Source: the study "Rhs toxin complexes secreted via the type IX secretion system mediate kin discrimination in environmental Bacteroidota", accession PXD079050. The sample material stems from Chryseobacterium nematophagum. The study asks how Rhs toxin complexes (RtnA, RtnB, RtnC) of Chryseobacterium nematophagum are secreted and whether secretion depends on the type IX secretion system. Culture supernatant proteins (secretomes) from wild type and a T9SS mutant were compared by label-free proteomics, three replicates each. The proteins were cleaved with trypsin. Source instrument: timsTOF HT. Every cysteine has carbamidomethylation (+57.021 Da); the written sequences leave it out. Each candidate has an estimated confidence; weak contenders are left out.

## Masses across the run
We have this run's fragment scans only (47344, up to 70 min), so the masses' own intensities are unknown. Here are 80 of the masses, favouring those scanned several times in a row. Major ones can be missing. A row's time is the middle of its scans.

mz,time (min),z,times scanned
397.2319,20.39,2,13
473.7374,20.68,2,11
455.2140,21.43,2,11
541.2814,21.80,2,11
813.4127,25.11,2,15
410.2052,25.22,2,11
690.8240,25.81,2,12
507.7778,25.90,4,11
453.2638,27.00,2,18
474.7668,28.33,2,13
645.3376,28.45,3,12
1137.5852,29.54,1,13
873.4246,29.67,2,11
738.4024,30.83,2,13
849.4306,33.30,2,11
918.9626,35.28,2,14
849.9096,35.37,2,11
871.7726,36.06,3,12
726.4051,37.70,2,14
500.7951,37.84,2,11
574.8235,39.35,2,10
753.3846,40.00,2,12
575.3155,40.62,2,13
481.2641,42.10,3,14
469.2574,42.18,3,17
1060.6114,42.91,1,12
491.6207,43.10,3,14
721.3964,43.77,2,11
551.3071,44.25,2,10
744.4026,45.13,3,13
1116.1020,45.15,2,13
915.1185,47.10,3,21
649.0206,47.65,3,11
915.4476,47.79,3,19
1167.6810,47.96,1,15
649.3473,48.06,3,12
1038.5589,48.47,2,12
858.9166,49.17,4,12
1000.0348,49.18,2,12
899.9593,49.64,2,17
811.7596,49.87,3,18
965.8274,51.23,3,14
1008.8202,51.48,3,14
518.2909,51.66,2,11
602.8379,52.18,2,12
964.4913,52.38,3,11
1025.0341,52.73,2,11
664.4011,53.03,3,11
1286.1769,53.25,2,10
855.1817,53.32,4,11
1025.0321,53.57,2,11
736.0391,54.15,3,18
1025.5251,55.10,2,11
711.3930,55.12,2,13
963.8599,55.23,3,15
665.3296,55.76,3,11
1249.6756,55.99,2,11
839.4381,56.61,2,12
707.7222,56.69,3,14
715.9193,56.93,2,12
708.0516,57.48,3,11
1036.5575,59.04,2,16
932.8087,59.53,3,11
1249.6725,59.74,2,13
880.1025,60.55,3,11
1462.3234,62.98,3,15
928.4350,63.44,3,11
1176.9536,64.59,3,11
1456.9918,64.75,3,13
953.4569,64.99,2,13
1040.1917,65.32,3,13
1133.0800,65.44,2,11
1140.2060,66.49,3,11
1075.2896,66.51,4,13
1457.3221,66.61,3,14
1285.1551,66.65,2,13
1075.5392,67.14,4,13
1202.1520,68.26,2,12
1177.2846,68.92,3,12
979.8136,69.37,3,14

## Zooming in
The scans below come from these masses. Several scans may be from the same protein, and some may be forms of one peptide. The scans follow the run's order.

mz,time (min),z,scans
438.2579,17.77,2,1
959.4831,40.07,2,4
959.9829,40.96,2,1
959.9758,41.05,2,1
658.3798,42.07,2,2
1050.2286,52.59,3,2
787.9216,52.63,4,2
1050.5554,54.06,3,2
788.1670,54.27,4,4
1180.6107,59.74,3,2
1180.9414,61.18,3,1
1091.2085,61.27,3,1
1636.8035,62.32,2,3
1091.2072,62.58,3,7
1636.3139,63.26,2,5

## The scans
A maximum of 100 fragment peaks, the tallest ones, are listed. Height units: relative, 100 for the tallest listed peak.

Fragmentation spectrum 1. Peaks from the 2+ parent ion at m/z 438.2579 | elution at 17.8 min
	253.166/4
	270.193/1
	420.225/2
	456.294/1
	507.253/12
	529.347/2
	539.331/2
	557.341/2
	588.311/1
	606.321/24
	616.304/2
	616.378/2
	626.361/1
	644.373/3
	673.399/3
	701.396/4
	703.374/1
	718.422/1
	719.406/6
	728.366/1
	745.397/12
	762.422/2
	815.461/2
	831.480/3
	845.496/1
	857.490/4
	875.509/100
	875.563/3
Likeliest peptide: LRVSTSGR, 99%
Matched peaks: 875.509 p | 606.321 y6 | 507.253 y5 | 745.397 y7-NH3 | 701.396 b7 | 253.166 b2-NH3 | 644.373 b6 | 673.399 a7 | 616.378 a6 | 557.341 b5 | 762.422 y7 | 529.347 a5 | 420.225 y4 | 539.331 b5-H2O | 588.311 y6-H2O | 270.193 b2 | 456.294 b4 | 626.361 b6-H2O

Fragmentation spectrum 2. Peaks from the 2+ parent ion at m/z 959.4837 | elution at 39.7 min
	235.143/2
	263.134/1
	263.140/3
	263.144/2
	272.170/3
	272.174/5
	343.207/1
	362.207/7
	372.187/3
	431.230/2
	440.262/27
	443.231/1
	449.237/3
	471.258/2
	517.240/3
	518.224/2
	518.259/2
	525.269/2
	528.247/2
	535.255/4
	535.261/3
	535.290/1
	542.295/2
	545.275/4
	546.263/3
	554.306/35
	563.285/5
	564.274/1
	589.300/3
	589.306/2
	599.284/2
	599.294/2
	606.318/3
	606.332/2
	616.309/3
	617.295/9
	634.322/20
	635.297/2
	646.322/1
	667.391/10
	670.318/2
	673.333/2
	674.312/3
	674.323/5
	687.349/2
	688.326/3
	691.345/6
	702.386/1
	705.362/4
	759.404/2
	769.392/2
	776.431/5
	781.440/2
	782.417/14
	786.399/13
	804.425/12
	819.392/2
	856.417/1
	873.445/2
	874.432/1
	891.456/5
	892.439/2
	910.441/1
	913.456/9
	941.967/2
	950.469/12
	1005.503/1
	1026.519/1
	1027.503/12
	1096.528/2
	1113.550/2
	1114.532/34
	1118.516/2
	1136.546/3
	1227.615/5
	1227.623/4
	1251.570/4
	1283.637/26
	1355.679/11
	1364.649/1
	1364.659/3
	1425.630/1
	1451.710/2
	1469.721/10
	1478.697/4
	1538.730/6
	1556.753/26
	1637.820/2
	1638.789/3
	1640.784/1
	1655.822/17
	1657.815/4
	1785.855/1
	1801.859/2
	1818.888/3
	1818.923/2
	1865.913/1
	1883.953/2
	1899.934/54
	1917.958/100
Likeliest peptide: VYVSNAGLSNMN[Deamidated]INPAPR, 99%
Matched peaks: 1917.958 p | 554.306 y5 | 1114.532 y10 | 440.262 y4 | 1556.753 y15 | 634.322 b6 | 1655.822 y16 | 782.417 y7 | 950.469 p-H2O^2+ | 804.425 b8 | 1027.503 y9 | 1355.679 y13 | 1469.721 y14 | 667.391 y6 | 913.456 y8 | 617.295 b6-NH3 | 362.207 b3 | 691.345 b7 | 1538.730 y15-H2O | 891.456 b9 | 272.174 y2 | 776.431 a8 | 563.285 b5 | 1227.615 y11 | 545.275 b5-H2O | 1478.697 b14 | 1251.570 b12 | 449.237 b4 | 1136.546 b11 | 1638.789 y16-NH3 | 1818.888 y17 | 616.309 b6-H2O | 372.187 internal VSNA | 263.140 b2 | 674.312 b7-NH3 | 1637.820 y16-H2O | 873.445 b9-H2O | 431.230 b4-H2O | 673.333 b7-H2O | 235.143 a2 | 1801.859 y17-NH3 | 1451.710 y14-H2O | 1096.528 y10-H2O | 343.207 y3 | 874.432 b9-NH3 | 1005.503 b10 | 1364.649 b13 | 535.290 a5

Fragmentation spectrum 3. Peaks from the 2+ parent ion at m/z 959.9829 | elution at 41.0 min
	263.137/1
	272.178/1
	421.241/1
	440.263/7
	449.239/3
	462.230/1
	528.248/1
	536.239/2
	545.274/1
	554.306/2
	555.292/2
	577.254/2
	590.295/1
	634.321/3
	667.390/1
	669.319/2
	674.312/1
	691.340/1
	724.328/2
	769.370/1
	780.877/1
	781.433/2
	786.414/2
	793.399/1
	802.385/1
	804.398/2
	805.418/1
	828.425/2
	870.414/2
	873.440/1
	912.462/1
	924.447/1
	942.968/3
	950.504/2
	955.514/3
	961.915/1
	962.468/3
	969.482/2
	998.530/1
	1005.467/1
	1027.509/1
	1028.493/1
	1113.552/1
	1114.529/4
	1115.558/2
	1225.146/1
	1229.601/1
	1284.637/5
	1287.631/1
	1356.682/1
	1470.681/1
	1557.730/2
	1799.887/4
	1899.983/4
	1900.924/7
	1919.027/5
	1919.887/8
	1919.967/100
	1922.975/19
Likeliest peptide: VYVSNAGLSN[Deamidated]MNINPAPR at M+1, 90%
Matched peaks: 440.263 y4 | 1284.637 y12 | 1114.529 y10 | 449.239 b4 | 634.321 b6 | 1557.730 b15-H2O | 786.414 b8-H2O | 554.306 y5 | 781.433 y7 | 828.425 y16^2+ | 691.340 b7 | 667.390 y6 | 674.312 b7-NH3 | 912.462 y8 | 263.137 b2 | 545.274 b5-H2O | 873.440 b9-H2O | 1027.509 y9

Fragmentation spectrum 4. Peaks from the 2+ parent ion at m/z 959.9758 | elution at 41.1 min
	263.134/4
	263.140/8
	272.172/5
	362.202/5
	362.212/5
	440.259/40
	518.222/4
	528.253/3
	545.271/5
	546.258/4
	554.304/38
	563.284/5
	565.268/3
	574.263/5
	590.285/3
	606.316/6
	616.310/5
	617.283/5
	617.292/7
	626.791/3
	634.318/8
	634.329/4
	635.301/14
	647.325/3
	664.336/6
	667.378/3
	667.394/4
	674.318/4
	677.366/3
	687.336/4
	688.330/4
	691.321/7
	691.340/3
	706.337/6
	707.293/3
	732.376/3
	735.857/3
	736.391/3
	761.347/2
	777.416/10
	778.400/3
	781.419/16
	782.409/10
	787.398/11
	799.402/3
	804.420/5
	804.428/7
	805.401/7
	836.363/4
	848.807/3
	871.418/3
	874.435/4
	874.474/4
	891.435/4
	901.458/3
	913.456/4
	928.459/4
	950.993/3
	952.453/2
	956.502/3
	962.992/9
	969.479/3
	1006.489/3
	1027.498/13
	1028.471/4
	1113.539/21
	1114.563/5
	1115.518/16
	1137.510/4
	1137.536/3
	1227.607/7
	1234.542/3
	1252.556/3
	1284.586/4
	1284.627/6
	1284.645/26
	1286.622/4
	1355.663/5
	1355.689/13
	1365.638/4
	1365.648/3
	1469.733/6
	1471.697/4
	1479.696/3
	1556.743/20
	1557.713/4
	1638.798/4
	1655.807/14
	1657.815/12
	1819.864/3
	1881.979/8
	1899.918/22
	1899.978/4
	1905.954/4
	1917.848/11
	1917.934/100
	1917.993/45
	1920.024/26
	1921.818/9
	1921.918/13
Likeliest peptide: VYVSNAGLSNMN[Deamidated]INPAPR at M+1, 85%
Matched peaks: 440.259 y4 | 554.304 y5 | 1284.645 y12 | 1556.743 y15 | 1655.807 y16 | 1027.498 y9 | 787.398 b8-NH3 | 782.409 y7 | 263.140 b2 | 634.318 b6 | 617.292 b6-NH3 | 1227.607 y11 | 804.428 b8 | 1469.733 y14 | 1355.663 y13 | 272.172 y2 | 563.284 b5 | 362.212 b3 | 616.310 b6-H2O | 545.271 b5-H2O | 874.435 b9-NH3 | 667.394 y6 | 674.318 b7-NH3 | 913.456 y8 | 1638.798 y16-NH3 | 546.258 b5-NH3 | 1557.713 b15-H2O | 691.340 b7 | 1234.542 b12-NH3

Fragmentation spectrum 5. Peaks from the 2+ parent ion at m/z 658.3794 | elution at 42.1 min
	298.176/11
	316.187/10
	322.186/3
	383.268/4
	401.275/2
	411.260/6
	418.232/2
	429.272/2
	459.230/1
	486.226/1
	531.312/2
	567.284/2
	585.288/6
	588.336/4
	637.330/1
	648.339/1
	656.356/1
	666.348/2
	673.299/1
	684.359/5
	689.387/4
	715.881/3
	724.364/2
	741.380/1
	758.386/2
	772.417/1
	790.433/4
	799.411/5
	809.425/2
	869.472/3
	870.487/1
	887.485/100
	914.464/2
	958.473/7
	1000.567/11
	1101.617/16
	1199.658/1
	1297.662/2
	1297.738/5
Likeliest peptide: TLTLPTTGIDVGK, 99%
Matched peaks: 887.485 y9 | 1101.617 y11 | 298.176 b3-H2O | 1000.567 y10 | 316.187 b3 | 411.260 b4-H2O | 585.288 internal PTTGID | 790.433 y8 | 588.336 y6 | 689.387 y7 | 869.472 y9-H2O | 429.272 b4 | 418.232 y4 | 401.275 a4 | 531.312 y5 | 772.417 y8-H2O

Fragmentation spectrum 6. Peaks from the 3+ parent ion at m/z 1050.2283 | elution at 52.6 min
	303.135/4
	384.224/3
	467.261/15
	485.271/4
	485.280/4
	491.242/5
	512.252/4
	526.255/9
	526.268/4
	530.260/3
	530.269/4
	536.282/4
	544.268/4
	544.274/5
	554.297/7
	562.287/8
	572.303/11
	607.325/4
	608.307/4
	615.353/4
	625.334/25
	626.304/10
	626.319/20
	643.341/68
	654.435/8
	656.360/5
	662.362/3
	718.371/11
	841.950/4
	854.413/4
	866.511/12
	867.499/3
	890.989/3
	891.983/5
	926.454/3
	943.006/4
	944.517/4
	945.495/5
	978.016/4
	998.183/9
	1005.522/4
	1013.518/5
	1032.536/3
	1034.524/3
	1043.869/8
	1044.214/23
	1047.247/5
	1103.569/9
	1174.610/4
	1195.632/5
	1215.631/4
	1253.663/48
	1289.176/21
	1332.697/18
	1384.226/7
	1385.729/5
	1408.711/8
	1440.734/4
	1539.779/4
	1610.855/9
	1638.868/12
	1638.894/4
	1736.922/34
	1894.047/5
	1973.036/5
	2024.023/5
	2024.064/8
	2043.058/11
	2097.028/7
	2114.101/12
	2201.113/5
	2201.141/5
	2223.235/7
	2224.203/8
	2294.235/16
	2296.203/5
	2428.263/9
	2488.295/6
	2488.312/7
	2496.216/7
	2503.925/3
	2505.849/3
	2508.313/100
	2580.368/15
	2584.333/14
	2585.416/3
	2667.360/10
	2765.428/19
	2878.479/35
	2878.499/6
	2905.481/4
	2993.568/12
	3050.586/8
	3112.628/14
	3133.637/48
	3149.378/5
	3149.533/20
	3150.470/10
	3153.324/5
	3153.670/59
Likeliest peptide: VGINTSAPDATLDIVANTADNTKPDGLLVPR, 90%
Matched peaks: 643.341 b7 | 1253.663 y24^2+ | 625.334 b7-H2O | 1044.214 p-H2O^3+ | 1289.176 y25^2+ | 626.319 b7-NH3 | 2765.428 y27 | 1332.697 y26^2+ | 2294.235 y22 | 467.261 b5-H2O | 866.511 y8 | 572.303 b6 | 1610.855 y15 | 654.435 y6 | 2488.312 y24-H2O | 554.297 b6-H2O | 1894.047 y18 | 485.271 b5 | 890.989 y17^2+ | 926.454 b10 | 384.224 b4
Probable second peptide in the scan: IKPSTVHSAFQIDNVVFSAASNLGVADQTK/3 at m/z 1048.89, with 562.287 y5 | 718.371 y7 | 945.495 y9 | 1032.536 y10 | 1103.569 y11 | 1174.610 y12 | 1408.711 y14

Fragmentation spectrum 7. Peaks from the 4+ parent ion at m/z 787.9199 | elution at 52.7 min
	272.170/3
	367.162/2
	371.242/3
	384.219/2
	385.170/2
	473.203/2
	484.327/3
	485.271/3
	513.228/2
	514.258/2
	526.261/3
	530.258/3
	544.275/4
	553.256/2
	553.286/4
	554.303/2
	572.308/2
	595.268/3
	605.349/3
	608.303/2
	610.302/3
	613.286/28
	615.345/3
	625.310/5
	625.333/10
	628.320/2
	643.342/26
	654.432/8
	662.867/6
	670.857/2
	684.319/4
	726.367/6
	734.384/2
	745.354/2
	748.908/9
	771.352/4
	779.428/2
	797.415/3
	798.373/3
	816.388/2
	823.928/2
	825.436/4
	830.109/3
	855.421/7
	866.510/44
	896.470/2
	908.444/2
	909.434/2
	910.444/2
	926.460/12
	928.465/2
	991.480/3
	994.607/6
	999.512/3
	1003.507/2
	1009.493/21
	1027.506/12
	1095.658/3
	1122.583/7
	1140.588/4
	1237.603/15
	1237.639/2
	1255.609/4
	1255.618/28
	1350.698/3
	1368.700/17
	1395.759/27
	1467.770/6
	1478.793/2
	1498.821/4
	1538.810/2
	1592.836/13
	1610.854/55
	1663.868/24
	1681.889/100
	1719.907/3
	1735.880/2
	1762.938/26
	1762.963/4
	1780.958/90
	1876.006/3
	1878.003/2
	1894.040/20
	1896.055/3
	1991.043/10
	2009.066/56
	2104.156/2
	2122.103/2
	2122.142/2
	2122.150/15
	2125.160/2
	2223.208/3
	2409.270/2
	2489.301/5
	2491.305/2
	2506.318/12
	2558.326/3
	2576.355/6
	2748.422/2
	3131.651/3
The same neutral mass as scan 6, in a different charge state and at about the same time. Shared peaks include that scan's b5, b6, b7, b10, y6, y8, y15 and y18.
Likeliest peptide: VGINTSAPDATLDIVANTADNTKPDGLLVPR, 99%
Matched peaks: 1681.889 y16 | 1780.958 y17 | 2009.066 y19 | 1610.854 y15 | 866.510 y8 | 1255.618 b13 | 613.286 internal PDATLD | 1395.759 y13 | 1762.938 y17-H2O | 643.342 b7 | 1663.868 y16-H2O | 1009.493 b11-H2O | 1894.040 y18 | 1368.700 b14 | 2122.150 y20 | 1237.603 b13-H2O | 1592.836 y15-H2O | 926.460 b10 | 2506.318 y24 | 1027.506 b11 | 1991.043 y19-H2O | 625.333 b7-H2O | 748.908 y14^2+ | 654.432 y6 | 855.421 b9 | 1122.583 b12-H2O | 662.867 y12^2+ | 1467.770 b15 | 994.607 y9 | 2489.301 y24-NH3 | 1140.588 b12 | 484.327 y4 | 615.345 a7 | 485.271 b5 | 797.415 y15-NH3^2+ | 999.512 a11 | 1095.658 y10 | 2223.208 y21 | 1350.698 b14-H2O | 272.170 y2 | 605.349 y11^2+ | 371.242 y3 | 1478.793 y14-H2O | 2409.270 y23 | 1735.880 b18-H2O | 910.444 b10-NH3 iso1 | 909.434 b10-NH3 | 385.170 internal PDAT | 1538.810 b16 | 2748.422 y27-NH3 | 572.308 b6 | 2104.156 y20-H2O | 908.444 b10-H2O

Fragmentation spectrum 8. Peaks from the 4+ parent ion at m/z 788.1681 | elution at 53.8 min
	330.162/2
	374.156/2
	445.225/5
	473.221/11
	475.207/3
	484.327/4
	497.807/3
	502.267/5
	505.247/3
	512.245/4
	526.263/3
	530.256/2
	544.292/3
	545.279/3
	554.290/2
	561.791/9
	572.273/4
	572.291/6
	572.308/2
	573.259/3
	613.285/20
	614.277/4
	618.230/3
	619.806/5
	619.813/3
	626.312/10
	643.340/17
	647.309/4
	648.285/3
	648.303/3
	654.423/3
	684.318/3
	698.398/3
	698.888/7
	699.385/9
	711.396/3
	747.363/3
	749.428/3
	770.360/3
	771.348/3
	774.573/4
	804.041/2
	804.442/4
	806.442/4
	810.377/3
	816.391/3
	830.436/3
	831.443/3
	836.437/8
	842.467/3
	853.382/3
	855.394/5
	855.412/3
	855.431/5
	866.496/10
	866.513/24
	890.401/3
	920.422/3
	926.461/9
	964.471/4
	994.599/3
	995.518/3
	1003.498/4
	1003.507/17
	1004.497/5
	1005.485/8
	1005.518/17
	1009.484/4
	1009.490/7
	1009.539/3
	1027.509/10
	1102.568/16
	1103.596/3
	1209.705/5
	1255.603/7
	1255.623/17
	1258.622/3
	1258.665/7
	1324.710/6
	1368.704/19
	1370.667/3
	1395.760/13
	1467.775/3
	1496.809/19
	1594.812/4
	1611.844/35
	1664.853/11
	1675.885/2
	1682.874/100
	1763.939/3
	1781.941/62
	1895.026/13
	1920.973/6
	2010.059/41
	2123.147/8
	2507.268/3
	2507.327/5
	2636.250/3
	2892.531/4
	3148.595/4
Against scan 6, this peptide measures about 0.98 Da heavier. Recurring here: scan 6's b6, b7, b10, y6 and y8. Moved by the same mass: that scan's y15 to 1611.844, y18 to 1895.026.
Likeliest peptide: VGINTSAPDATLDIVAN[Deamidated]TADNTKPDGLLVPR, 98%
Matched peaks: 1682.874 y16 | 1781.941 y17 | 2010.059 y19 | 1611.844 y15 | 866.513 y8 | 613.285 internal PDATLD | 1368.704 b14 | 1496.809 y14 | 1255.623 b13 | 1005.518 y19^2+ | 643.340 b7 | 1395.760 y13 | 1895.026 y18 | 1664.853 y16-H2O | 626.312 b7-NH3 | 1027.509 b11 | 926.461 b10 | 2123.147 y20 | 836.437 y24^3+ | 1009.490 b11-H2O | 1324.710 y12 | 1209.705 y11 | 2507.327 y24 | 484.327 y4 | 1594.812 y15-NH3 | 994.599 y9 | 1763.939 y17-H2O | 1467.775 b15 | 1103.596 y21-H2O^2+ | 855.412 b9 | 497.807 y9^2+ | 654.423 y6 | 554.290 b6-H2O | 572.308 b6

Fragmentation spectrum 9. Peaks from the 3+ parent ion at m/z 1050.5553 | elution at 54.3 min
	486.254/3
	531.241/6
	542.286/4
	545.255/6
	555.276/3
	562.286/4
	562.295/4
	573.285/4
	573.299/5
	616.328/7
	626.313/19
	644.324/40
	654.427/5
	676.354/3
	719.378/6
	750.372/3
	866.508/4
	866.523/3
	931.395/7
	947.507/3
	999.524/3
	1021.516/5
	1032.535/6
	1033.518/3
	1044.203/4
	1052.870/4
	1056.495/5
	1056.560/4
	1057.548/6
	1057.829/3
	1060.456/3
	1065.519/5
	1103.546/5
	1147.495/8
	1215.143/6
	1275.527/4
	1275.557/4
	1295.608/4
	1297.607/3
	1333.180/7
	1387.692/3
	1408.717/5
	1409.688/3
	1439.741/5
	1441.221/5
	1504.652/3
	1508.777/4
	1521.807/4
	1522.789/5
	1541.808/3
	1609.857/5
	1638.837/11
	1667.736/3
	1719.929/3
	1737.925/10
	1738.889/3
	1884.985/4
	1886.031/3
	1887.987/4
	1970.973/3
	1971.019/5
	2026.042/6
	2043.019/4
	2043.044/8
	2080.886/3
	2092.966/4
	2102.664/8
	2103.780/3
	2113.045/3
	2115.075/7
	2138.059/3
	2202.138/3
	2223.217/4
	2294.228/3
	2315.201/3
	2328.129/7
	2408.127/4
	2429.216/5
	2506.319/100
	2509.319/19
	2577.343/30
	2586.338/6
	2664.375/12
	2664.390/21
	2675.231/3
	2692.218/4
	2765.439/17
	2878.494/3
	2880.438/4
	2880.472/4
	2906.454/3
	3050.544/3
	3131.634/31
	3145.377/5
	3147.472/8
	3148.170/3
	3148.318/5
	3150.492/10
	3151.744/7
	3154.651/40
Relative to scan 6, this peptide measures about 0.98 Da heavier. Shared peaks include scan 6's y6, y8, y22 and y27. Moved by the same mass: that scan's b5 to 486.254, b6 to 573.285, b7 to 644.324.
Likeliest peptide: VGIN[Deamidated]TSAPDATLDIVANTADNTKPDGLLVPR, 85%
Matched peaks: 2506.319 y24 | 644.324 b7 | 2577.343 y25 | 2664.390 y26 | 626.313 b7-H2O | 2765.439 y27 | 616.328 a7 | 1439.741 b29^2+ | 1522.789 b16-NH3 | 654.427 y6 | 2223.217 y21 | 866.508 y8 | 2880.472 y28 | 573.285 b6 | 1521.807 b16-H2O | 3050.544 y30 | 2138.059 b22-H2O | 2878.494 b29 | 555.276 b6-H2O | 2294.228 y22 | 486.254 b5 | 947.507 y18^2+

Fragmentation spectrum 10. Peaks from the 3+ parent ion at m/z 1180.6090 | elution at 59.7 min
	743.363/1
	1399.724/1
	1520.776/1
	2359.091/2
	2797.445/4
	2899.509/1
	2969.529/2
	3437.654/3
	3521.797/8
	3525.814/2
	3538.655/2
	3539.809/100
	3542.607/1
Likeliest peptide: GLGNGTAATPFIVTNEITDSYTVLPGDDYIRLR, 60%
Matched peaks: 3539.809 p | 2797.445 y24 | 2969.529 y26 | 1520.776 y27^2+ | 743.363 b9

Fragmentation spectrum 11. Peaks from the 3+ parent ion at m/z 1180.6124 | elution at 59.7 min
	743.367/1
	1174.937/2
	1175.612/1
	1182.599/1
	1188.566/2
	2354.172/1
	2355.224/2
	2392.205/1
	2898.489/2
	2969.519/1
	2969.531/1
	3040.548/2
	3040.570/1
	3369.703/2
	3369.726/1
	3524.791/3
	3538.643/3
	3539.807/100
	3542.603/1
Likeliest peptide: GLGNGTAATPFIVTNEITDSYTVLPGDDYIRLR, 60%
Matched peaks: 3539.807 p | 1174.937 p-NH3^3+ | 3369.703 y31 | 2898.489 y25 | 743.367 b9 | 3040.570 y27 | 2969.531 y26

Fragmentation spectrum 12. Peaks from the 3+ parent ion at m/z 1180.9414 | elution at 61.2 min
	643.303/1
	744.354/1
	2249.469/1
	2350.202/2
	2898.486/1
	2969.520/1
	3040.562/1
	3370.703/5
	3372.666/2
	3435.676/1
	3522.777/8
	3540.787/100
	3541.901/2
Likeliest peptide: GLGN[Deamidated]GTAATPFIVTNEITDSYTVLPGDDYIRLR, 55%
Matched peaks: 3540.787 p | 3370.703 y31 | 2898.486 y25 | 744.354 b9 | 3040.562 y27 | 643.303 b8 | 2969.520 y26

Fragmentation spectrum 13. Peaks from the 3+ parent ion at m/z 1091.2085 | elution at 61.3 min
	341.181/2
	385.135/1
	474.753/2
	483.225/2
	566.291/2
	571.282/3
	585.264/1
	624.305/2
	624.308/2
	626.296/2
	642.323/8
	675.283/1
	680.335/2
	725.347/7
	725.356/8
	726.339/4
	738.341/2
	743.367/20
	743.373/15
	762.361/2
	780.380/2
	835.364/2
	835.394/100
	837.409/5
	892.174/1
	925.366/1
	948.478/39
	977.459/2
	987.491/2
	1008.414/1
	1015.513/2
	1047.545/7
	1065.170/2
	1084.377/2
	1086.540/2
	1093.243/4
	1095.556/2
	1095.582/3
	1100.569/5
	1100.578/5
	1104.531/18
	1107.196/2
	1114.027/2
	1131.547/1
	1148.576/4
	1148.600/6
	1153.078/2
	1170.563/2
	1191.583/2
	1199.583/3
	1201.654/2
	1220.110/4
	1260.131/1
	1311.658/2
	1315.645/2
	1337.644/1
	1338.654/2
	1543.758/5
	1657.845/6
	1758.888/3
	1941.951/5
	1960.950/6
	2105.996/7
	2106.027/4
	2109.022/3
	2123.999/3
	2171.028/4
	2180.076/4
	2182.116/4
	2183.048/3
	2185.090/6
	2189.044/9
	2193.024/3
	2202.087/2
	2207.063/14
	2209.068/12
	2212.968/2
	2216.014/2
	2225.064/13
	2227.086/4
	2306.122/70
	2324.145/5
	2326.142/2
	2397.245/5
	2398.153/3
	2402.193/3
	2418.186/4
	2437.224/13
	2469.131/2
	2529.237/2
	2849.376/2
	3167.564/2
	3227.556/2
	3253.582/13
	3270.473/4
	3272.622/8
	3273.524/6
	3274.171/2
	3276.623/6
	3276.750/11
Likeliest peptide: GLGNGTAATPFIVTN[Deamidated]EITDSYTVLPGDDYIR, 75%
Matched peaks: 835.394 y7 | 2306.122 b23-H2O | 948.478 y8 | 743.367 b9 | 2207.063 b22-H2O | 2437.224 b24 | 2225.064 b22 | 642.323 b8 | 725.356 b9-H2O | 2105.996 b21-H2O | 1047.545 y9 | 1960.950 b20 | 1657.845 b17 | 1148.600 y10 | 2324.145 b23 | 1100.569 b12 | 726.339 b9-NH3 | 1758.888 b18 | 2123.999 b21 | 571.282 b7 | 987.491 b11 | 341.181 internal AATP | 624.308 b8-H2O | 1311.658 y11 | 2529.237 y22 | 738.341 y6 | 1315.645 y23^2+ | 977.459 y17-H2O^2+ | 483.225 b6-NH3 | 566.291 y4 | 385.135 internal PGDD

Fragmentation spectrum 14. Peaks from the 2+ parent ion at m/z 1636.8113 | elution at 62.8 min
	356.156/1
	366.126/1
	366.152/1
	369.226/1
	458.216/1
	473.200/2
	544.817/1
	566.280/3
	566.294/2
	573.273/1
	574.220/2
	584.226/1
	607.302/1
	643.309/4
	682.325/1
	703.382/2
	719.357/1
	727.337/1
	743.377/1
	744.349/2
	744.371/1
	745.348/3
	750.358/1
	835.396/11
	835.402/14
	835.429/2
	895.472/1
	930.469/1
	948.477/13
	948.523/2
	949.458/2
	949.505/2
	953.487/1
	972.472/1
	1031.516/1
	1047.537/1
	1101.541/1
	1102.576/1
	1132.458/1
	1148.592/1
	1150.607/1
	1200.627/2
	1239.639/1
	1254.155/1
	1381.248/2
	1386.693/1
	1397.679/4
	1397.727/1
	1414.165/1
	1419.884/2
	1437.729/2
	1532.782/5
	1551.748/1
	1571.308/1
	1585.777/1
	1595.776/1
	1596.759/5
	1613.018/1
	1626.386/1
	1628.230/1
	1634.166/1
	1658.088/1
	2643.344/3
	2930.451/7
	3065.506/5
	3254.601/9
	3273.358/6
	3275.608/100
Likeliest peptide: GLGN[Deamidated]GTAATPFIVTN[Deamidated]EITDSYTVLPGDDYIR, 70%; alternatively GLGN[Deamidated]GTAATPFIVTNEITDSYTVLPGDDYIR at M+1, 20%
Either deamidation, or the instrument picked a heavier isotope.
Matched peaks for the first candidate: 948.477 y8 | 835.396 y7 | 2930.451 y27 | 1596.759 y14-H2O | 643.309 b8 | 566.294 y4 | 1200.627 b13 | 744.349 b9 | 1101.541 b12 | 727.337 b9-NH3 | 1148.592 y10 | 1386.693 y25^2+ | 1551.748 y29^2+ | 930.469 y8-H2O | 1047.537 y9

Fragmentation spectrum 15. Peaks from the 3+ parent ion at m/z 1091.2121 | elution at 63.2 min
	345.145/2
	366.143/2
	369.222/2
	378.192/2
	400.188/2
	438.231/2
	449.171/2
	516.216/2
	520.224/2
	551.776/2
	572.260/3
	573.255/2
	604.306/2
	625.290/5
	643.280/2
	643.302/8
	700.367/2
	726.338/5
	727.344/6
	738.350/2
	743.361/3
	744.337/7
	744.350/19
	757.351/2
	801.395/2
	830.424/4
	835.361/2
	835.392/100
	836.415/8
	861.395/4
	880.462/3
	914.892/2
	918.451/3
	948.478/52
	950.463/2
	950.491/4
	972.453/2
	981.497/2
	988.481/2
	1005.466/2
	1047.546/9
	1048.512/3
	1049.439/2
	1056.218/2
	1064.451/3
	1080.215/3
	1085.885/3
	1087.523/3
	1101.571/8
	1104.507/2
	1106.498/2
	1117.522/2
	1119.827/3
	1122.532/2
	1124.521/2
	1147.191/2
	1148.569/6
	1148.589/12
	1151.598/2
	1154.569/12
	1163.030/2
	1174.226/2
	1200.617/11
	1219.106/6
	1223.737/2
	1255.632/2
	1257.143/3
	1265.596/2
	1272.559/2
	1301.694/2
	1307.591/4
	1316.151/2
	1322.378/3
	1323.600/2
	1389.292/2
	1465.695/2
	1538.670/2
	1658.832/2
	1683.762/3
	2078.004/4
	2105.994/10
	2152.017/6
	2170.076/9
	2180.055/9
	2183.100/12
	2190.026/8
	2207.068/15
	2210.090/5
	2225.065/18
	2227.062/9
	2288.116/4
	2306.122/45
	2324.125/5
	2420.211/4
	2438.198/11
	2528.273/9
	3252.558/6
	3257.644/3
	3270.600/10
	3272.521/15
Likeliest peptide: GLGN[Deamidated]GTAATPFIVTNEITDSYTVLPGDDYIR, 80%
Matched peaks: 835.392 y7 | 948.478 y8 | 2306.122 b23-H2O | 744.350 b9 | 2225.065 b22 | 2207.068 b22-H2O | 1148.589 y10 | 1200.617 b13 | 2105.994 b21-H2O | 1047.546 y9 | 2528.273 y22 | 1101.571 b12 | 643.302 b8 | 726.338 b9-H2O | 625.290 b8-H2O | 2324.125 b23 | 2420.211 b24-NH3 | 572.260 b7 | 738.350 y6 | 1255.632 y22-H2O^2+ | 757.351 y13^2+ | 400.188 b5 | 1301.694 b14 | 988.481 b11

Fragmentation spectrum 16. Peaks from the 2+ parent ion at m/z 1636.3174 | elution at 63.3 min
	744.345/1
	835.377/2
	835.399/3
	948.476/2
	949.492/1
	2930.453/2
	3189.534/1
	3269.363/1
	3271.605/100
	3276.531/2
Likeliest peptide: GLGN[Deamidated]GTAATPFIVTNEITDSYTVLPGDDYIR, 45%; alternatively GLGNGTAATPFIVTNEITDSYTVLPGDDYIR at M+1, 5%
Matched peaks for the first candidate: 3271.605 p | 835.399 y7 | 948.476 y8 | 744.345 b9

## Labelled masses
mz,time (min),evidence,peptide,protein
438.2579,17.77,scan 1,LRVSTSGR,Uncharacterized protein (A0A3M7L999)
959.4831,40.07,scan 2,VYVSNAGLSNMN[Deamidated]INPAPR,Uncharacterized protein (A0A3M7L999)
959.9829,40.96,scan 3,VYVSNAGLSN[Deamidated]MNINPAPR at M+1,Uncharacterized protein (A0A3M7L999)
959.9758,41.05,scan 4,VYVSNAGLSNMN[Deamidated]INPAPR at M+1,Uncharacterized protein (A0A3M7L999)
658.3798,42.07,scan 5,TLTLPTTGIDVGK,Uncharacterized protein (A0A3M7L999)
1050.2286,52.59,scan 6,VGINTSAPDATLDIVANTADNTKPDGLLVPR,Uncharacterized protein (A0A3M7L999)
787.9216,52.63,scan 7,VGINTSAPDATLDIVANTADNTKPDGLLVPR,Uncharacterized protein (A0A3M7L999)
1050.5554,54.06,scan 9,VGIN[Deamidated]TSAPDATLDIVANTADNTKPDGLLVPR,Uncharacterized protein (A0A3M7L999)
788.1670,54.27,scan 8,VGINTSAPDATLDIVAN[Deamidated]TADNTKPDGLLVPR,Uncharacterized protein (A0A3M7L999)
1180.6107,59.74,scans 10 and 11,GLGNGTAATPFIVTNEITDSYTVLPGDDYIRLR (uncertain),"Uncharacterized protein (A0A3M7L999), if the peptide is right"
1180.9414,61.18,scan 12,GLGN[Deamidated]GTAATPFIVTNEITDSYTVLPGDDYIRLR (uncertain),"Uncharacterized protein (A0A3M7L999), if the peptide is right"
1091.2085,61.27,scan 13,GLGNGTAATPFIVTN[Deamidated]EITDSYTVLPGDDYIR (uncertain),"Uncharacterized protein (A0A3M7L999), if the peptide is right"
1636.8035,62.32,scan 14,GLGN[Deamidated]GTAATPFIVTN[Deamidated]EITDSYTVLPGDDYIR (uncertain),Uncharacterized protein (A0A3M7L999)
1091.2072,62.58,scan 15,GLGN[Deamidated]GTAATPFIVTNEITDSYTVLPGDDYIR (uncertain),"Uncharacterized protein (A0A3M7L999), if the peptide is right"
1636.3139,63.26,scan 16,GLGN[Deamidated]GTAATPFIVTNEITDSYTVLPGDDYIR (only a guess),"Uncharacterized protein (A0A3M7L999), if the peptide is right"

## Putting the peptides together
- Scans 1, 2, 3, 4, 5, 6, 7, 8, 9 and 14: 5 peptides of Uncharacterized protein (D1632_06705, A0A3M7L999). These scans cover residues 25-55, 110-161 and 163-180 of its 209 residues. Scans 10, 11, 12, 13, 15 and 16 may belong here too.